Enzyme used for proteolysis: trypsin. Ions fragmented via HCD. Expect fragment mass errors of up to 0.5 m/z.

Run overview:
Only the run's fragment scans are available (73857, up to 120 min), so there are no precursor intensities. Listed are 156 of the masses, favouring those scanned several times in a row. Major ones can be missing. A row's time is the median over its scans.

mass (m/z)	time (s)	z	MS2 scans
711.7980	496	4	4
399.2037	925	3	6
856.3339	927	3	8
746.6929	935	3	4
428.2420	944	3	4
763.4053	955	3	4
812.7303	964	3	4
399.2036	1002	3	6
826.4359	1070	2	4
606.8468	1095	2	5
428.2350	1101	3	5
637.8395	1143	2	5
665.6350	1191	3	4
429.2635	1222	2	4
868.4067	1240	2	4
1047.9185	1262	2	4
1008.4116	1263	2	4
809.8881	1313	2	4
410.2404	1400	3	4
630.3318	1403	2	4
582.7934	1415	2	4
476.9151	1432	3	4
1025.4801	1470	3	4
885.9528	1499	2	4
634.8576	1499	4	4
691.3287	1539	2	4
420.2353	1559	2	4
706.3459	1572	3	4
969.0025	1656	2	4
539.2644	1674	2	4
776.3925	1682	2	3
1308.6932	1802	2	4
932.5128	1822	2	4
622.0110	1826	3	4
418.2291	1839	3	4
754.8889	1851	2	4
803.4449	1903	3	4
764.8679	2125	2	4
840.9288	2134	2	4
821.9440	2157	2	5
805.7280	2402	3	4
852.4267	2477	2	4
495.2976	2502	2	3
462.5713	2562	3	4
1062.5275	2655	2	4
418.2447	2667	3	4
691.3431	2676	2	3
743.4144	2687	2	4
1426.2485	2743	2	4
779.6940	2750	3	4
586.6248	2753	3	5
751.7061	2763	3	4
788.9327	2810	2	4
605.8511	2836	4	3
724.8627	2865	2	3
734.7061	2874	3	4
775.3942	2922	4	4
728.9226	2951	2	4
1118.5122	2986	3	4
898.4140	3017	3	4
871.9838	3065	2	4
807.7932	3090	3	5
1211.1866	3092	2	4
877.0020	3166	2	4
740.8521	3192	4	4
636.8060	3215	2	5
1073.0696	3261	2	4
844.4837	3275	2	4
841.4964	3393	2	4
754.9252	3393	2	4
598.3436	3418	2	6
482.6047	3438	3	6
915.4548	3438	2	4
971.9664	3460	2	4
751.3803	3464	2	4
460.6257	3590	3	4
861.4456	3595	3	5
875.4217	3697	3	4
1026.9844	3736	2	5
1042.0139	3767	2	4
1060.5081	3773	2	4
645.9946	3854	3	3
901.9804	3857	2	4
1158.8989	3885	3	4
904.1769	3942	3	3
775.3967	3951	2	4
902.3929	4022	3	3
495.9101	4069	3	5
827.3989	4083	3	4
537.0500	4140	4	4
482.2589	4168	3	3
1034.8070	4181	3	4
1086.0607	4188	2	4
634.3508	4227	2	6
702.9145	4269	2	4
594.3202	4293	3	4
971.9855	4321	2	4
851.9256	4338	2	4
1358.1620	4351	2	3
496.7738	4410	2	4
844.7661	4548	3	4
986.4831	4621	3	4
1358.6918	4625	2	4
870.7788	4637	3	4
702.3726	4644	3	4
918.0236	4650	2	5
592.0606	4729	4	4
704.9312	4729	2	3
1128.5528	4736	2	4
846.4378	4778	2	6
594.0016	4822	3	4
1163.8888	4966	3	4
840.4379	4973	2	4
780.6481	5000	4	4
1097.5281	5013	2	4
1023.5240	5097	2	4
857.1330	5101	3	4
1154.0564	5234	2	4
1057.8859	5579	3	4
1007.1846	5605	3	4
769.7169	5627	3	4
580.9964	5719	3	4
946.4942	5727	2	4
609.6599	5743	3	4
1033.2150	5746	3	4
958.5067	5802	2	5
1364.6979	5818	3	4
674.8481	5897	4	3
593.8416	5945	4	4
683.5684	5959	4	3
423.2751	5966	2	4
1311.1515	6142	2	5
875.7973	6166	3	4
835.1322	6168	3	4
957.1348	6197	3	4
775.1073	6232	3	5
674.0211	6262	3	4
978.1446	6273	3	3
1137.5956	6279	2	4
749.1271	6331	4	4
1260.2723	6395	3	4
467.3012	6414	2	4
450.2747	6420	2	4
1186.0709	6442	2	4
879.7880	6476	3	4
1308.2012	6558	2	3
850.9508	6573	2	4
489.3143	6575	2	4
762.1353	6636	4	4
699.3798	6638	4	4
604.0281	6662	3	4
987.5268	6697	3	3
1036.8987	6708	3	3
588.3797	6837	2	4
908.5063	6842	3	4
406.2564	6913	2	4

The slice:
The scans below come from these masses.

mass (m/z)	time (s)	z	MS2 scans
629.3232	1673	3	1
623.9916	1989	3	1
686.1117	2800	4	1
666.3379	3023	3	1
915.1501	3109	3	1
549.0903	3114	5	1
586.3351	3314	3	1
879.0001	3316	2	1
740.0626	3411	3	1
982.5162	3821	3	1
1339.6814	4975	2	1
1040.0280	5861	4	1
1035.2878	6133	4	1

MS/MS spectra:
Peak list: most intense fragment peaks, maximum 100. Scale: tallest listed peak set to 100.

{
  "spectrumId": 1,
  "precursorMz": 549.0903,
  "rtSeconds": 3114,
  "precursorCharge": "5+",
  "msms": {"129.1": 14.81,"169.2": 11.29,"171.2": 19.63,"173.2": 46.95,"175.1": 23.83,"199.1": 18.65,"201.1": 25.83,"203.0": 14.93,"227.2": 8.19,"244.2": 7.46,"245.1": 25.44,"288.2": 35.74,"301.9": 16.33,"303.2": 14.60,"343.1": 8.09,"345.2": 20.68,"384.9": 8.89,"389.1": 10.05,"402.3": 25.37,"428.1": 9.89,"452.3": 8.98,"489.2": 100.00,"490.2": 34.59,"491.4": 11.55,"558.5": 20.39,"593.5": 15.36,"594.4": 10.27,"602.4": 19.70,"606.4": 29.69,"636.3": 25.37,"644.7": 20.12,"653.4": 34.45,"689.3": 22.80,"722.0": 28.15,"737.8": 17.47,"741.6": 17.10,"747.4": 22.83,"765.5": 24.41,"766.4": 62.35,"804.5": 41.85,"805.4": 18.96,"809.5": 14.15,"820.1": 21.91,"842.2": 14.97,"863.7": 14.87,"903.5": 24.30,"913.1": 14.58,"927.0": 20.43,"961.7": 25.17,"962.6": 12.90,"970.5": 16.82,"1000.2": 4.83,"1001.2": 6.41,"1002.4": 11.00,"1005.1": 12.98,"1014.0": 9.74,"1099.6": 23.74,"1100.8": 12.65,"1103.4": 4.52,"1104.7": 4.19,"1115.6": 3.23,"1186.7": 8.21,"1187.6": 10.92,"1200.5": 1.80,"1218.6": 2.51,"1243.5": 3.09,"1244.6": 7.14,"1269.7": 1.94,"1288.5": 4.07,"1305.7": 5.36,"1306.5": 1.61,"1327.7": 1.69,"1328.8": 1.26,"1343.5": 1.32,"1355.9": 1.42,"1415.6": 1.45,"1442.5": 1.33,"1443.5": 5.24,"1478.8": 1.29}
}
Ion assignments:
- y1, 175.1
- y2, 303.2
- y3, 402.3
- y4, 489.2
- y4²⁺, 245.1
- y5, 602.4
- y5²⁺, 301.9
- y6, 689.3
- y7, 804.5
- y8, 903.5
- y8²⁺, 452.3
- y10, 1099.6
- y11, 1186.7
- y22³⁺, 809.5
- b2, 201.1
- y12-H2O²⁺, 653.4
- a2, 173.2
- a3, 288.2
- y6²⁺ or a4, 345.2
- y4+i, 490.2
- y7+i, 805.4
- y10+i, 1100.8
Best match: ISN[Deamidated]GEGVERVFQTHSPVVDSISVKR
P(correct): 80%
Other candidates: ISNGEGVERVFQ[Deamidated]THSPVVDSISVKR - 10%

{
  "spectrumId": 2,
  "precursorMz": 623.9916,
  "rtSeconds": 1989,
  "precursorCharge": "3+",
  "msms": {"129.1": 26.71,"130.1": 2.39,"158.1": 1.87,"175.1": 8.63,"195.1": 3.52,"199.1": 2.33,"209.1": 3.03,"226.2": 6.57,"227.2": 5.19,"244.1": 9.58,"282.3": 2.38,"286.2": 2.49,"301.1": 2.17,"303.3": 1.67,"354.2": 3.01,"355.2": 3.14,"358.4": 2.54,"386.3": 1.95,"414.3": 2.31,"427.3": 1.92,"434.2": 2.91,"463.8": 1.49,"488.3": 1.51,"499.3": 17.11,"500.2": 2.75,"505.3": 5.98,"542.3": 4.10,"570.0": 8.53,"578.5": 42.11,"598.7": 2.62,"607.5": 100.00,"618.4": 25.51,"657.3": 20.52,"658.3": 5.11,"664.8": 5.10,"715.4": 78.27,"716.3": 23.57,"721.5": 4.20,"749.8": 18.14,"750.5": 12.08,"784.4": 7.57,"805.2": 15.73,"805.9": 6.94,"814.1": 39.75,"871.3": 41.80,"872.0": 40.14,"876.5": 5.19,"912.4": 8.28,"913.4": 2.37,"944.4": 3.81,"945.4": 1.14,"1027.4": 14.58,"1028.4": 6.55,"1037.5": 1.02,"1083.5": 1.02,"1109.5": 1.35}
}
Ion assignments:
- y1, 175.1
- y2, 303.3
- y3, 434.2
- y4, 505.3
- y6, 715.4
- y6²⁺, 358.4
- y8, 944.4
- y10²⁺, 607.5
- y11²⁺, 664.8
- y12²⁺, 721.5
- y13²⁺, 749.8
- y14²⁺, 814.1
- y15²⁺, 871.3
- b2, 244.1
- b5, 542.3
- b6, 657.3
- b10²⁺, 578.5
- b14²⁺, 784.4
- y2-NH3, 286.2
- y14-H2O²⁺, 805.2
- b2-H2O, 226.2
- b3-H2O, 354.2
- b3-NH3, 355.2
- b6+i, 658.3
- y6+i, 716.3
- y8+i, 945.4
Best match: KDQGIDLRNDPLAMQR
P(correct): 99%
Other candidates: none close

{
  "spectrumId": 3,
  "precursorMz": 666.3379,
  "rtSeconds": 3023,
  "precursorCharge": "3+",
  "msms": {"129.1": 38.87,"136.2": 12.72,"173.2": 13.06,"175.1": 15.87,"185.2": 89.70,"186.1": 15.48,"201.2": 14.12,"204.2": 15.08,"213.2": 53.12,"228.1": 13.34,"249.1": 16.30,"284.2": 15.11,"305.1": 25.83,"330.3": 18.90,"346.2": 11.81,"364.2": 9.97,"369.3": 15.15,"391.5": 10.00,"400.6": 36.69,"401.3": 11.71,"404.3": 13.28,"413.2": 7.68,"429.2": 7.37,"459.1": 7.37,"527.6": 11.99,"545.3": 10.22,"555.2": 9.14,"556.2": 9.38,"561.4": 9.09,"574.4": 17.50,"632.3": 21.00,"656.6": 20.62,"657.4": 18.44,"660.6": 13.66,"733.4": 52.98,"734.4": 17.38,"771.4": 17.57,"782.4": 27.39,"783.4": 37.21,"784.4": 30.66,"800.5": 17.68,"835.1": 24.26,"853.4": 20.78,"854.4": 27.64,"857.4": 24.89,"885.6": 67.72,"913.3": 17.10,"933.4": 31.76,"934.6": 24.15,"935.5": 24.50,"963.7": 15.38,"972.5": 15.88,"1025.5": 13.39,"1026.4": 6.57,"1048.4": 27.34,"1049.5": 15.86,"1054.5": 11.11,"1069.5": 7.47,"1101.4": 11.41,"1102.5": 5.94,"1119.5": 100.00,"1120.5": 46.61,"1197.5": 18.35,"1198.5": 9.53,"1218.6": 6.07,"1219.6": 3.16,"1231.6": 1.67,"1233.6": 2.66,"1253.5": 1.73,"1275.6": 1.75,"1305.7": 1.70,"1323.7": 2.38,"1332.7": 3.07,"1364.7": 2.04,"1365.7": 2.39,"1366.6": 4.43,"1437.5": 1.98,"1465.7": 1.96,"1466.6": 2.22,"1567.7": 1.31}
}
Ion assignments:
- y2, 204.2
- y3, 305.1
- y4, 404.3
- y6, 574.4
- y8, 800.5
- y8²⁺, 400.6
- y9, 857.4
- y9²⁺, 429.2
- y10, 972.5
- y11, 1101.4
- y13, 1365.7
- y15²⁺, 835.1
- y16²⁺, 885.6
- y18²⁺, 963.7
- b2, 129.1
- b3, 228.1
- b6, 632.3
- b9, 1025.5
- b11, 1197.5
- y8-H2O, 782.4
- y8-NH3, 783.4
- precursor-H2O³⁺, 660.6
- b9+i, 1026.4
- y11+i, 1102.5
- b11+i, 1198.5
Best match: AGVTFRYTEN[Deamidated]GPEGLVTGK
P(correct): 99%
Other candidates: none close

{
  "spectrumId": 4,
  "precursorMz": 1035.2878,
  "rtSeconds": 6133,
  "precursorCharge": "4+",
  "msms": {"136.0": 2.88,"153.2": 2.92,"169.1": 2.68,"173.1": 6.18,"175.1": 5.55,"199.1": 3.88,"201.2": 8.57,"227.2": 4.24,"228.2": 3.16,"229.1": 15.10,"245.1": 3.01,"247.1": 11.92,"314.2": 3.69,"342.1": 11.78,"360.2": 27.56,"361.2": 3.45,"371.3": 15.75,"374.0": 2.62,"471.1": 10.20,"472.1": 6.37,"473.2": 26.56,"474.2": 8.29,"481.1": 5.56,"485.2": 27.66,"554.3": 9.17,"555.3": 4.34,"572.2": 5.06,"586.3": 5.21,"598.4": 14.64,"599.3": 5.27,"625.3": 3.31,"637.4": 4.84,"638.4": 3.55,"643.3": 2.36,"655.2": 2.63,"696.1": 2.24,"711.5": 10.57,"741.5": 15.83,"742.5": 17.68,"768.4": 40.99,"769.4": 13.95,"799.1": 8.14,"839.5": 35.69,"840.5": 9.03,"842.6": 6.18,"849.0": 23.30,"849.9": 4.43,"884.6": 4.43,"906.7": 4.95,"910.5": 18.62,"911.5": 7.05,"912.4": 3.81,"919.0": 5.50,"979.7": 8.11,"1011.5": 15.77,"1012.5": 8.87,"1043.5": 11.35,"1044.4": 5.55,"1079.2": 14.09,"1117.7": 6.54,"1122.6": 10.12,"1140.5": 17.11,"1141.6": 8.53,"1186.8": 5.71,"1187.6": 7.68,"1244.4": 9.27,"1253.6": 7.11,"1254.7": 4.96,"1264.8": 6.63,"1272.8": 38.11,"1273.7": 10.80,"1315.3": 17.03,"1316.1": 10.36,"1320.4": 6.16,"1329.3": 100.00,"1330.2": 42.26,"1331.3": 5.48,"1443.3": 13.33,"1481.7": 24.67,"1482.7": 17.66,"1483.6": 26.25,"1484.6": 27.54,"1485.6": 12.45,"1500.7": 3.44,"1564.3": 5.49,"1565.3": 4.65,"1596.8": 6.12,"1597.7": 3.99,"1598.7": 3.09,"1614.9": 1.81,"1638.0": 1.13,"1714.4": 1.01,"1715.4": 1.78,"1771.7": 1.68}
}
Ion assignments:
- y1, 175.1
- y3, 371.3
- y4, 485.2
- y5, 598.4
- y6, 711.5
- y7, 768.4
- y8, 839.5
- y9, 910.5
- y10, 1011.5
- y11, 1140.5
- y12, 1253.6
- y14, 1481.7
- y14²⁺, 741.5
- y27²⁺, 1483.6
- b2, 201.2
- b11²⁺, 655.2
- b16²⁺, 979.7
- b17²⁺, 1043.5
- b18²⁺, 1079.2
- b20²⁺, 1187.6
- b21²⁺, 1244.4
- b22²⁺, 1272.8
- b22³⁺, 849.0
- b23²⁺, 1329.3
- b25²⁺, 1443.3
- b27²⁺, 1564.3
- a2, 173.1
- b19²⁺ or y11-H2O, 1122.6
- immonium Y, 136.0
- y5+i, 599.3
- y7+i, 769.4
- y8+i, 840.5
- y9+i, 911.5
- y10+i, 1012.5
- y11+i, 1141.6
- y12+i, 1254.7
- y14+i, 1482.7
Best match: SLADIQQRYPHLPYQFQASENGLPMIETAAGLLNPVR
P(correct): 99%
Other candidates: none close

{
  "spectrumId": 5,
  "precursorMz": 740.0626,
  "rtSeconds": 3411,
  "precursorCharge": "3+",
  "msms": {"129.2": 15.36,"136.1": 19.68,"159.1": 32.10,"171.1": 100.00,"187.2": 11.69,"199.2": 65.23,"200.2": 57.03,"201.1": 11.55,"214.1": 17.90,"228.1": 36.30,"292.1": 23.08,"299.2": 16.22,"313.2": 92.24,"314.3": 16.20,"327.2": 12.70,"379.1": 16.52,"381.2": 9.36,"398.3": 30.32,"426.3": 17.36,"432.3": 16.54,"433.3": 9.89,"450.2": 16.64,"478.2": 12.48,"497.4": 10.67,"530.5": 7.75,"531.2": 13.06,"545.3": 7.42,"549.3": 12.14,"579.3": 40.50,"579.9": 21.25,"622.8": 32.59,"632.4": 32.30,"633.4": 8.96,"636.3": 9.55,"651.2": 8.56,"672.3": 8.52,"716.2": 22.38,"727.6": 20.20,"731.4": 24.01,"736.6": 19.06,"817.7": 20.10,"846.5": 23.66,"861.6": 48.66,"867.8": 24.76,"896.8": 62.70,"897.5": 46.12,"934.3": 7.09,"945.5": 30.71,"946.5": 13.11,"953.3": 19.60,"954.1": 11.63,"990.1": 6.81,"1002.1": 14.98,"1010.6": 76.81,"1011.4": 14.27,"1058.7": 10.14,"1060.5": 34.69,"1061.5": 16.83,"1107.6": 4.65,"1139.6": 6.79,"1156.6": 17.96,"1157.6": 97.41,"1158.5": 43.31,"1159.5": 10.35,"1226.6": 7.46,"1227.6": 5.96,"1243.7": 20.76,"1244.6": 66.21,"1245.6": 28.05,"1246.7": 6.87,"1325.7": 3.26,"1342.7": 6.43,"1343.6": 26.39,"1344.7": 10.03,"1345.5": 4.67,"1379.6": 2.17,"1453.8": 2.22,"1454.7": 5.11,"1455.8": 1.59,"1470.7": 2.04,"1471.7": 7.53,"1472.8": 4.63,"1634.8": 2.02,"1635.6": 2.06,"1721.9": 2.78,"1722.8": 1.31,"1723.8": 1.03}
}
Ion assignments:
- y3, 432.3
- y4, 545.3
- y5, 632.4
- y6, 731.4
- y8, 945.5
- y9, 1060.5
- y10, 1157.6
- y10²⁺, 579.3
- y11, 1244.6
- y11²⁺, 622.8
- y12, 1343.6
- y12²⁺, 672.3
- y13, 1471.7
- y13²⁺, 736.6
- y14, 1634.8
- y14²⁺, 817.7
- y15, 1721.9
- y15²⁺, 861.6
- y16²⁺, 896.8
- y17²⁺, 953.3
- y17³⁺, 636.3
- y18²⁺, 1010.6
- b2, 199.2
- b3, 313.2
- b4, 426.3
- b5, 497.4
- b10²⁺, 531.2
- b11²⁺, 579.9
- y10-H2O, 1139.6
- y11-H2O, 1226.6
- y12-H2O, 1325.7
- y13-NH3, 1454.7
- y13-H2O²⁺, 727.6
- b14-NH3, 1470.7
- a2, 171.1
- a4, 398.3
- immonium Y, 136.1
- y5+i, 633.4
- y11+i, 1245.6
- y12+i, 1344.7
- y13-NH3+i, 1455.8
- y13+i, 1472.8
- y14+i, 1635.6
- y15+i, 1722.8
Best match: VVNIASYQVSPN[Deamidated]DVVSIREK
P(correct): 95%
Other candidates: none close

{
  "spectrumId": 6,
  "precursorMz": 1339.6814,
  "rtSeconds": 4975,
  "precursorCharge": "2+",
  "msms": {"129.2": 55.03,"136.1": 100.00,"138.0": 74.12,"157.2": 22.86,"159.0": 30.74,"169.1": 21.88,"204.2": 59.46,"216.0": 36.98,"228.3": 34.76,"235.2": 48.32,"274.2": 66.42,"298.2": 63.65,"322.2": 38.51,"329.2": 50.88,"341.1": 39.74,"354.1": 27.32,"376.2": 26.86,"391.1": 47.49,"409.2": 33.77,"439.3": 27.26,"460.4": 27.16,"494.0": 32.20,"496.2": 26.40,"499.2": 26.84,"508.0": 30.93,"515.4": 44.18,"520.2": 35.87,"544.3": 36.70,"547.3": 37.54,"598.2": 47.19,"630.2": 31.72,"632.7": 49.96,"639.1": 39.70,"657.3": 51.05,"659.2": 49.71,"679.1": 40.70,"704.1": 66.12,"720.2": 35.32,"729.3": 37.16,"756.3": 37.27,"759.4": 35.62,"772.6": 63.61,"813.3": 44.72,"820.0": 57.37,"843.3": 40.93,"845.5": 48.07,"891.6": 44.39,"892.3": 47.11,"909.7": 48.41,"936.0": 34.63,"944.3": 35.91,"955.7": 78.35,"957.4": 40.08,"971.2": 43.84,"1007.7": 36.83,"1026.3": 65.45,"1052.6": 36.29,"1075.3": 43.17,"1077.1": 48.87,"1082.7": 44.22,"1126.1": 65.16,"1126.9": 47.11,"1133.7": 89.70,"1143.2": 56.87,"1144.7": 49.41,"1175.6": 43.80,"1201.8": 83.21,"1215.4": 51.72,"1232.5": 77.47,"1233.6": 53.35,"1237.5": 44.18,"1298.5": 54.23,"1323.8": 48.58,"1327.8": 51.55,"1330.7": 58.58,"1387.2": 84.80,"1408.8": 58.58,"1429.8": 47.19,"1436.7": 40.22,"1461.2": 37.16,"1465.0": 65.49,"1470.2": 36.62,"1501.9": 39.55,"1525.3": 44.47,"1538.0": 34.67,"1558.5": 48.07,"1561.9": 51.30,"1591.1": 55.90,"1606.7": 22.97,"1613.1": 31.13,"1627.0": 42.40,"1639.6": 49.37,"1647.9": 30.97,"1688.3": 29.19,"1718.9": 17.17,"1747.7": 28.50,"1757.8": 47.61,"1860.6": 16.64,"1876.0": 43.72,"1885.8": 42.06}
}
Ion assignments: no assignments
Best match: no peptide assigned

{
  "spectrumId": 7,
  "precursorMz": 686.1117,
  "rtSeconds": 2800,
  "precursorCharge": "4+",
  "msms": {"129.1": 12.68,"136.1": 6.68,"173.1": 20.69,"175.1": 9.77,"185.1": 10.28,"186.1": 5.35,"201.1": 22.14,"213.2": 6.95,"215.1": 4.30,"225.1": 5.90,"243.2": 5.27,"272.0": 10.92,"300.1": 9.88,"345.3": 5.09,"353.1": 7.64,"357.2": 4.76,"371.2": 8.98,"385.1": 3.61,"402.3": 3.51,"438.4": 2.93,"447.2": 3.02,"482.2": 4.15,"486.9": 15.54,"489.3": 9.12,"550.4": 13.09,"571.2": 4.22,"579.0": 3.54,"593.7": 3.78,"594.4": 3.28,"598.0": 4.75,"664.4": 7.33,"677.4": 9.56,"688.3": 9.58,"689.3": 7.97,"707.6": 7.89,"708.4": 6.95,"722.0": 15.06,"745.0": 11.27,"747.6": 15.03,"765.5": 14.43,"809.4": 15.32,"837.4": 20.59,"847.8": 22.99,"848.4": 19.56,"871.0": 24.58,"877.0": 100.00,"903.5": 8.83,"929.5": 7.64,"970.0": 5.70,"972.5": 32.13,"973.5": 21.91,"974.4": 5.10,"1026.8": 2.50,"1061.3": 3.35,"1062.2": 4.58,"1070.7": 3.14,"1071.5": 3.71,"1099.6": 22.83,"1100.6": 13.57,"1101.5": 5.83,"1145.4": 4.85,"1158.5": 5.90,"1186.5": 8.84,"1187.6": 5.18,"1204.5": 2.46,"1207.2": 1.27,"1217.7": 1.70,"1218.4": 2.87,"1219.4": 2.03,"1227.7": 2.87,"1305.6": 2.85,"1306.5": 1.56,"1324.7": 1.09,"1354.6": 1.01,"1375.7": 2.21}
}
Ion assignments:
- y1, 175.1
- y3, 402.3
- y4, 489.3
- y8, 903.5
- y10, 1099.6
- y10²⁺, 550.4
- y11, 1186.5
- y20³⁺, 747.6
- y22³⁺, 809.4
- y23³⁺, 847.8
- y24³⁺, 877.0
- b2, 201.1
- b20²⁺, 1070.7
- a2, 173.1
- y10+i, 1100.6
- y11+i, 1187.6
Best match: ISN[Deamidated]GEGVERVFQTHSPVVDSISVKR
P(correct): 85%
Other candidates: ISNGEGVERVFQ[Deamidated]THSPVVDSISVKR - 10%
The doubt is over which residue is modified.

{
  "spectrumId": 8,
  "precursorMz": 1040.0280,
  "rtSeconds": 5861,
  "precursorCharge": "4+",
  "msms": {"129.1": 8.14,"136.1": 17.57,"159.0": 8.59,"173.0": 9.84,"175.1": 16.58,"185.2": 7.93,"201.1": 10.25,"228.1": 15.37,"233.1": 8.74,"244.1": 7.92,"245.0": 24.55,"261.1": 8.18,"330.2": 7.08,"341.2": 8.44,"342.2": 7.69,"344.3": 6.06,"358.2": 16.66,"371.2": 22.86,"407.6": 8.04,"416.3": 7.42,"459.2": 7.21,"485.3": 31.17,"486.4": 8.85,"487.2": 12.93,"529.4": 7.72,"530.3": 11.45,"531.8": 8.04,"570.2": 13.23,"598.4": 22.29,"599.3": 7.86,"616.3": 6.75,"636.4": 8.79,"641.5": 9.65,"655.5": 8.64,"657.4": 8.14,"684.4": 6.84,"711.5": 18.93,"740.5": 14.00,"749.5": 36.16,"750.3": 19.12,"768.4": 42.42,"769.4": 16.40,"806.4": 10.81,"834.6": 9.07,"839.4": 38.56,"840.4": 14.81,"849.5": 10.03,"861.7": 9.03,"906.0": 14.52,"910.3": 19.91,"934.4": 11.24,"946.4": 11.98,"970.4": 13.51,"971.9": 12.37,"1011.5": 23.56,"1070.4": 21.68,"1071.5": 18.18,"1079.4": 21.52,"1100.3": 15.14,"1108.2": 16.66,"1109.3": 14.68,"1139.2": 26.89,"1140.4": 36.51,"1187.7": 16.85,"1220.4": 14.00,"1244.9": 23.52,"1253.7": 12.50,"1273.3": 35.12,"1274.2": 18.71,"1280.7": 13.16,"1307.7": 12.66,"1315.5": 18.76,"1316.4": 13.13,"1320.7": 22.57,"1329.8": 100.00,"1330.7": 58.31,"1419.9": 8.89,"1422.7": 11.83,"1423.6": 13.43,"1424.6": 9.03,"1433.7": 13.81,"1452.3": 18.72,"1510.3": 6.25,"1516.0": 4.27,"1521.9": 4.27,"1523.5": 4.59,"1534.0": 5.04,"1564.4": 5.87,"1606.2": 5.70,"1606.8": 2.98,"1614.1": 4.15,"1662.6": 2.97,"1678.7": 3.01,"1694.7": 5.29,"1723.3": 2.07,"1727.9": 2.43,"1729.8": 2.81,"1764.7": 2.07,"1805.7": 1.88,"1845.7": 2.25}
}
Ion assignments:
- y1, 175.1
- y3, 371.2
- y4, 485.3
- y5, 598.4
- y6, 711.5
- y7, 768.4
- y8, 839.4
- y9, 910.3
- y10, 1011.5
- y11, 1140.4
- y12, 1253.7
- y14²⁺, 749.5
- y16²⁺, 834.6
- y26²⁺, 1423.6
- b2, 201.1
- b11²⁺, 655.5
- b12, 1422.7
- b15²⁺, 906.0
- b18²⁺, 1079.4
- b21²⁺, 1244.9
- b22²⁺, 1273.3
- b23²⁺, 1329.8
- b30²⁺, 1694.7
- b23-H2O²⁺, 1320.7
- a2, 173.0
- a3, 244.1
- immonium Y, 136.1
- y4+i, 486.4
- y5+i, 599.3
- y7+i, 769.4
- y8+i, 840.4
Best match: SLADIQQRYPHLPYQFQASEN[Deamidated]GLPM[Oxidation]IETAAGLLNPVR at M+2
P(correct): 50%
Other candidates: SLADIQQRYPHLPYQFQ[Deamidated]ASENGLPM[Oxidation]IETAAGLLNPVR at M+2 - 25%; SLADIQQRYPHLPYQ[Deamidated]FQASENGLPM[Oxidation]IETAAGLLNPVR at M+2 - 5%

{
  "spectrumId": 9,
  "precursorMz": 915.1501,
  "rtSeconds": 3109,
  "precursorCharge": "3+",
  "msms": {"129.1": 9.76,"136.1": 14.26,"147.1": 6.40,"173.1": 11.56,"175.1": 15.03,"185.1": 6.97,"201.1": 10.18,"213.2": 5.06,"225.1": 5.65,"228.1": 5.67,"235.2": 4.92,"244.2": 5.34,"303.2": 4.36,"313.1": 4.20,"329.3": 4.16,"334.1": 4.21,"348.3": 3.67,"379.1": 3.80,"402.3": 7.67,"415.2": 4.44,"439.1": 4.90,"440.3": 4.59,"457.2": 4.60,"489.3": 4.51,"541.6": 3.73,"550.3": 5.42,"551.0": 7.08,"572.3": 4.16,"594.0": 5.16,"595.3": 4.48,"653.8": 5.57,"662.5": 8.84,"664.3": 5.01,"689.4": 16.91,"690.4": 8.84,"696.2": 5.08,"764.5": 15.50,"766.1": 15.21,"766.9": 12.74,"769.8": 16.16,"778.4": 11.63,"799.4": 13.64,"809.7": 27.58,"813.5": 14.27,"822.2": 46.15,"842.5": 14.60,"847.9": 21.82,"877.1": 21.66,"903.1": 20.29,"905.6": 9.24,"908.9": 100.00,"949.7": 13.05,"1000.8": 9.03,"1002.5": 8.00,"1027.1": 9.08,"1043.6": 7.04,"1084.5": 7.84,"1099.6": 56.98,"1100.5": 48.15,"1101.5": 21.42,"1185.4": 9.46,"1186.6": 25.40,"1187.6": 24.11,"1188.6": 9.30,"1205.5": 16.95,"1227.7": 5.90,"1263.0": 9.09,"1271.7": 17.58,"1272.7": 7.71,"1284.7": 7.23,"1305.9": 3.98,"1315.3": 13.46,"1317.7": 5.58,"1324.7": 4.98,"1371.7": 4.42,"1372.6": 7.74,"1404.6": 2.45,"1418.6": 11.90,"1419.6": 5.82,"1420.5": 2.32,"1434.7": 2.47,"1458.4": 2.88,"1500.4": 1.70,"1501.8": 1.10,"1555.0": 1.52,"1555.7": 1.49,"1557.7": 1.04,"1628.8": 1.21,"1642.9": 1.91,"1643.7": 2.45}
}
Ion assignments:
- y1, 175.1
- y2, 303.2
- y3, 402.3
- y4, 489.3
- y6, 689.4
- y9, 1002.5
- y10, 1099.6
- y10²⁺, 550.3
- y11, 1186.6
- y12²⁺, 662.5
- y21²⁺, 1185.4
- y22³⁺, 809.7
- y23³⁺, 847.9
- y24³⁺, 877.1
- b2, 201.1
- b12, 1317.7
- b13, 1418.6
- b14, 1555.7
- b14²⁺, 778.4
- b15²⁺, 822.2
- b19²⁺, 1027.1
- a2, 173.1
- b14-NH3²⁺ or b14-H2O²⁺, 769.8
- y6+i, 690.4
- y10+i, 1100.5
- b13+i, 1419.6
Best match: ISN[Deamidated]GEGVERVFQTHSPVVDSISVKR at M+2
P(correct): 75%
Other candidates: ISNGEGVERVFQ[Deamidated]THSPVVDSISVKR at M+2 - 15%

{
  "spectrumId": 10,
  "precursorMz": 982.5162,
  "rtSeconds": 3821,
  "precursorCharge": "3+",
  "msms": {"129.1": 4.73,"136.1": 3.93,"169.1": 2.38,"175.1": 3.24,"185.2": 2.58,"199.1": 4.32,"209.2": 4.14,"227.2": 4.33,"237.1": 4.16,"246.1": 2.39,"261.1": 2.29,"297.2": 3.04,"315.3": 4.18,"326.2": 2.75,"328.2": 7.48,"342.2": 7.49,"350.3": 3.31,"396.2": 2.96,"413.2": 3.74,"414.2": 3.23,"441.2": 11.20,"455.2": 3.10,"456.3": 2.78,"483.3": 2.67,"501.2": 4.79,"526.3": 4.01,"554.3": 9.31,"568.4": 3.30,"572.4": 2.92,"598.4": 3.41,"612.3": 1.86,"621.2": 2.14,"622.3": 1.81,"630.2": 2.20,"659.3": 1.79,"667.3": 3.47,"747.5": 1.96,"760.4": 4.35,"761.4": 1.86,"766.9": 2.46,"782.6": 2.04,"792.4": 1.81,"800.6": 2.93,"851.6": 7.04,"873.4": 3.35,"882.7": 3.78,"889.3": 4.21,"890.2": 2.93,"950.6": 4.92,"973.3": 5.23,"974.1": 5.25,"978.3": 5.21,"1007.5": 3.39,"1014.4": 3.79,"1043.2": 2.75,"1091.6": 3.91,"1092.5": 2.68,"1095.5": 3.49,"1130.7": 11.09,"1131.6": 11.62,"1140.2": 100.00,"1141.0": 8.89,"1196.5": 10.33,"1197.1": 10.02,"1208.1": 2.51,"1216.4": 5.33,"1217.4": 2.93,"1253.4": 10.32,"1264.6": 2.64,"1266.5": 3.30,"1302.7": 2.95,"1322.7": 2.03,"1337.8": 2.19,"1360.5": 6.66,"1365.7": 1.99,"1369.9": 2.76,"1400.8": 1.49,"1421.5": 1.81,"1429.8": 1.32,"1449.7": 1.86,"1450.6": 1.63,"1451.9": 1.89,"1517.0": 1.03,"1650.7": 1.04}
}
Ion assignments:
- y1, 175.1
- y2, 246.1
- y5, 501.2
- y6, 630.2
- y9, 1014.4
- y10²⁺, 572.4
- y17²⁺, 1007.5
- y18²⁺, 1043.2
- y19²⁺, 1091.6
- y20²⁺, 1140.2
- y21²⁺, 1196.5
- y22²⁺, 1253.4
- b2, 227.2
- b3, 342.2
- b4, 441.2
- b5, 554.3
- b6, 667.3
- b15²⁺, 851.6
- y5-H2O, 483.3
- b2-H2O, 209.2
- a2, 199.1
- a4, 413.2
- a5, 526.3
Best match: ILDVLIPPAK[Trimethyl]NNWGQTEQQQEPSAAR
P(correct): 85%
Other candidates: none close

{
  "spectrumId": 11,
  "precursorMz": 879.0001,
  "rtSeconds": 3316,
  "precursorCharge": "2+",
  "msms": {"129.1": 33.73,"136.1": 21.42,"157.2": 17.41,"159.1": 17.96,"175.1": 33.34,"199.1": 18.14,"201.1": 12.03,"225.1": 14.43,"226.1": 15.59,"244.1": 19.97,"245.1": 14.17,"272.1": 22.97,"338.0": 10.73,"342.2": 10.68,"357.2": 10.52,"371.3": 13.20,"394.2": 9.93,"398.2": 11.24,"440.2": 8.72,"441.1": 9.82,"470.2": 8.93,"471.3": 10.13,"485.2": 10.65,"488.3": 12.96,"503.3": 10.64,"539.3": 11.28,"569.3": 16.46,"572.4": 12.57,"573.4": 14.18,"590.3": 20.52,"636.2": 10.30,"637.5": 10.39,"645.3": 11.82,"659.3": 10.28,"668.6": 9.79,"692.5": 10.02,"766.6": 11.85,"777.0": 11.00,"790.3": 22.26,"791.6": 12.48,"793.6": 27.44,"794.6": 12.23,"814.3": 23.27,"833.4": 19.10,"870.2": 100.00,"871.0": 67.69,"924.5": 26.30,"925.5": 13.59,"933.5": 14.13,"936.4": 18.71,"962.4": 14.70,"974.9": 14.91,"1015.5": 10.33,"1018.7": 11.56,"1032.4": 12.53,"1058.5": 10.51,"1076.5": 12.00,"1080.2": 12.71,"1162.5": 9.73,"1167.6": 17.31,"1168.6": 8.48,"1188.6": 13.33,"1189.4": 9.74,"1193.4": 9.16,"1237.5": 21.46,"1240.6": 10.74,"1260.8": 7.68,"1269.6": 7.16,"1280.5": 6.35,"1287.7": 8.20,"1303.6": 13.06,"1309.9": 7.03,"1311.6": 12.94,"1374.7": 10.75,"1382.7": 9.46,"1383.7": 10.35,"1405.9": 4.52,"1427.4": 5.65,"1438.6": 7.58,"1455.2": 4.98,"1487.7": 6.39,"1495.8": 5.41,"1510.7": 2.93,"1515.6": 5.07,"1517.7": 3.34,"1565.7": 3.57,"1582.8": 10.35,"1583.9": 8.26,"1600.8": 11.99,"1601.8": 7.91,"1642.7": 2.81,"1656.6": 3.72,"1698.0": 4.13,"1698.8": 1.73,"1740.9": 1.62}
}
Ion assignments:
- y1, 175.1
- y5, 503.3
- y6, 590.3
- y8, 833.4
- y9, 962.4
- y11, 1188.6
- y12, 1287.7
- y13, 1374.7
- y14, 1487.7
- y15, 1600.8
- b4, 470.2
- b5, 569.3
- b8, 924.5
- b10, 1167.6
- b12, 1311.6
- b13, 1382.7
- b14, 1495.8
- b15, 1582.8
- y1-H2O, 157.2
- y2-H2O, 244.1
- y3-H2O, 357.2
- y10-NH3, 1058.5
- y12-H2O, 1269.6
- b15-NH3, 1565.7
- a1, 129.1
- precursor-H2O²⁺, 870.2
- precursor-NH3²⁺, 871.0
- b8+i, 925.5
- b10+i, 1168.6
- y11+i, 1189.4
- y15+i, 1601.8
Best match: RILSVLLENESGALSR
P(correct): 99%
Other candidates: none close

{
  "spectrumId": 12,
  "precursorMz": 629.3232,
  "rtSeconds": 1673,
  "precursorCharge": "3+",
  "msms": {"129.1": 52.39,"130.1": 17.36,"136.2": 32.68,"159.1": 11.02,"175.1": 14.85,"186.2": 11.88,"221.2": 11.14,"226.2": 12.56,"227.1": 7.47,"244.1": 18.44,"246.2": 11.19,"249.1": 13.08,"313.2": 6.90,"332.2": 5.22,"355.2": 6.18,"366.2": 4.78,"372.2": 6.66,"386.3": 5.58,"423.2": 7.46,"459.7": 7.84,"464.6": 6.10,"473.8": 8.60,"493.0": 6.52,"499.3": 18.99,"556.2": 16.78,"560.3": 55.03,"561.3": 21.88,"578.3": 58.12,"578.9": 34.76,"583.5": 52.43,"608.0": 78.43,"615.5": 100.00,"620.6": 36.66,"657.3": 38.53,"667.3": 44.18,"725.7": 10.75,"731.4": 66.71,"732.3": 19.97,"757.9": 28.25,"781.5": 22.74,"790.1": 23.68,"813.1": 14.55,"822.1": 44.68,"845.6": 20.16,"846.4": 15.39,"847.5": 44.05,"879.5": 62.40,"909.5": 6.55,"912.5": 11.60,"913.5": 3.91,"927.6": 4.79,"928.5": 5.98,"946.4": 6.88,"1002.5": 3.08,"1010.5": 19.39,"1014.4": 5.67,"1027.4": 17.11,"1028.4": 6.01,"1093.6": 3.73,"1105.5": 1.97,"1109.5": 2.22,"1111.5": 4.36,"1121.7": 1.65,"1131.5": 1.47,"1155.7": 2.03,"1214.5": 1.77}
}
Compared with scan 2, this peptide measures about 15.99 Da heavier. Recurring here: scan 2's b2, b6, b10²⁺ and y1. Moved by the same mass, divided by the ion's charge: that scan's y6 to 731.4, y6²⁺ to 366.2, y10²⁺ to 615.5, y13²⁺ to 757.9, y14²⁺ to 822.1.
Ion assignments:
- y1, 175.1
- y6, 731.4
- y6²⁺, 366.2
- y10²⁺, 615.5
- y13²⁺, 757.9
- y14²⁺, 822.1
- y15²⁺, 879.5
- b2, 244.1
- b3, 372.2
- b6, 657.3
- b10, 1155.7
- b10²⁺, 578.3
- y14-H2O²⁺, 813.1
- b3-NH3, 355.2
- b8-NH3, 909.5
- b15-H2O²⁺, 847.5
- y6+i, 732.3
Best match: KDQGIDLRNDPLAM[Oxidation]QR
P(correct): 90%
Other candidates: none close

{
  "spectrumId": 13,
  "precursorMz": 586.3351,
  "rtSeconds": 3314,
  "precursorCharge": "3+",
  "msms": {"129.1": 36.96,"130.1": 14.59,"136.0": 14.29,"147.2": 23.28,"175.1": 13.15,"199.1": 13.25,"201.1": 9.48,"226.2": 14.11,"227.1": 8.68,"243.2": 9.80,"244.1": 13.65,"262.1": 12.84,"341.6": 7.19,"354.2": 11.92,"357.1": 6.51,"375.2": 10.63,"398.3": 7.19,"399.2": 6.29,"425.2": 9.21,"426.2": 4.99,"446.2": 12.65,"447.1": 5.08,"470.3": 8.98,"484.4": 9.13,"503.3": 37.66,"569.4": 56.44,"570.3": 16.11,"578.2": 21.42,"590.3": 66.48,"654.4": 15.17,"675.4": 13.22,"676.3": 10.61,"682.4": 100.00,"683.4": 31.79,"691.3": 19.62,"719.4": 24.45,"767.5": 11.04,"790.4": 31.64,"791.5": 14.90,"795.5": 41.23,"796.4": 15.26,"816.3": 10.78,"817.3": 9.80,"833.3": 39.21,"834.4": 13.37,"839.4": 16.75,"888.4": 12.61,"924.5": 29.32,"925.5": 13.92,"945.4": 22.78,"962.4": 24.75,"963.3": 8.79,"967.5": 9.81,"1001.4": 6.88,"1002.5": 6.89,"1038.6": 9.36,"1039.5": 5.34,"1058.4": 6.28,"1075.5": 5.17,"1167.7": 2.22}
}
The same neutral mass as scan 11, at another charge and at about the same time. The peaks in common include that scan's b5, b8, b10, y1, y5, y6, y8 and y9.
Ion assignments:
- y1, 175.1
- y2, 262.1
- y3, 375.2
- y4, 446.2
- y5, 503.3
- y6, 590.3
- y7, 719.4
- y8, 833.3
- y9, 962.4
- y10, 1075.5
- b2²⁺, 136.0
- b4, 470.3
- b5, 569.4
- b6, 682.4
- b6²⁺, 341.6
- b7, 795.5
- b7²⁺, 398.3
- b8, 924.5
- b9, 1038.6
- b10, 1167.7
- y2-H2O, 244.1
- y3-H2O, 357.1
- y8-NH3, 816.3
- y9-NH3, 945.4
- y10-NH3, 1058.4
- a1, 129.1
- a6, 654.4
- y4+i, 447.1
- b5+i, 570.3
- b6+i, 683.4
- b7+i, 796.4
- y8+i, 834.4
- b8+i, 925.5
- y9+i, 963.3
- b9+i, 1039.5
Best match: RILSVLLENESGALSR
P(correct): 99%
Other candidates: none close

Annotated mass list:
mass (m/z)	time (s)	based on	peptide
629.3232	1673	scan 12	KDQGIDLRNDPLAM[Oxidation]QR
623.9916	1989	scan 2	KDQGIDLRNDPLAMQR
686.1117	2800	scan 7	ISN[Deamidated]GEGVERVFQTHSPVVDSISVKR (site uncertain)
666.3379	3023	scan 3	AGVTFRYTEN[Deamidated]GPEGLVTGK
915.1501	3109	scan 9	ISN[Deamidated]GEGVERVFQTHSPVVDSISVKR at M+2 (uncertain)
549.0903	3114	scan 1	ISN[Deamidated]GEGVERVFQTHSPVVDSISVKR (uncertain)
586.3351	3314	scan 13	RILSVLLENESGALSR
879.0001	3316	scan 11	RILSVLLENESGALSR
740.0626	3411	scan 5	VVNIASYQVSPN[Deamidated]DVVSIREK
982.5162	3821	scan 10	ILDVLIPPAK[Trimethyl]NNWGQTEQQQEPSAAR
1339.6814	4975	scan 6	unlabelled
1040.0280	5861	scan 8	SLADIQQRYPHLPYQFQASEN[Deamidated]GLPM[Oxidation]IETAAGLLNPVR at M+2 (uncertain)
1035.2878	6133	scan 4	SLADIQQRYPHLPYQFQASENGLPMIETAAGLLNPVR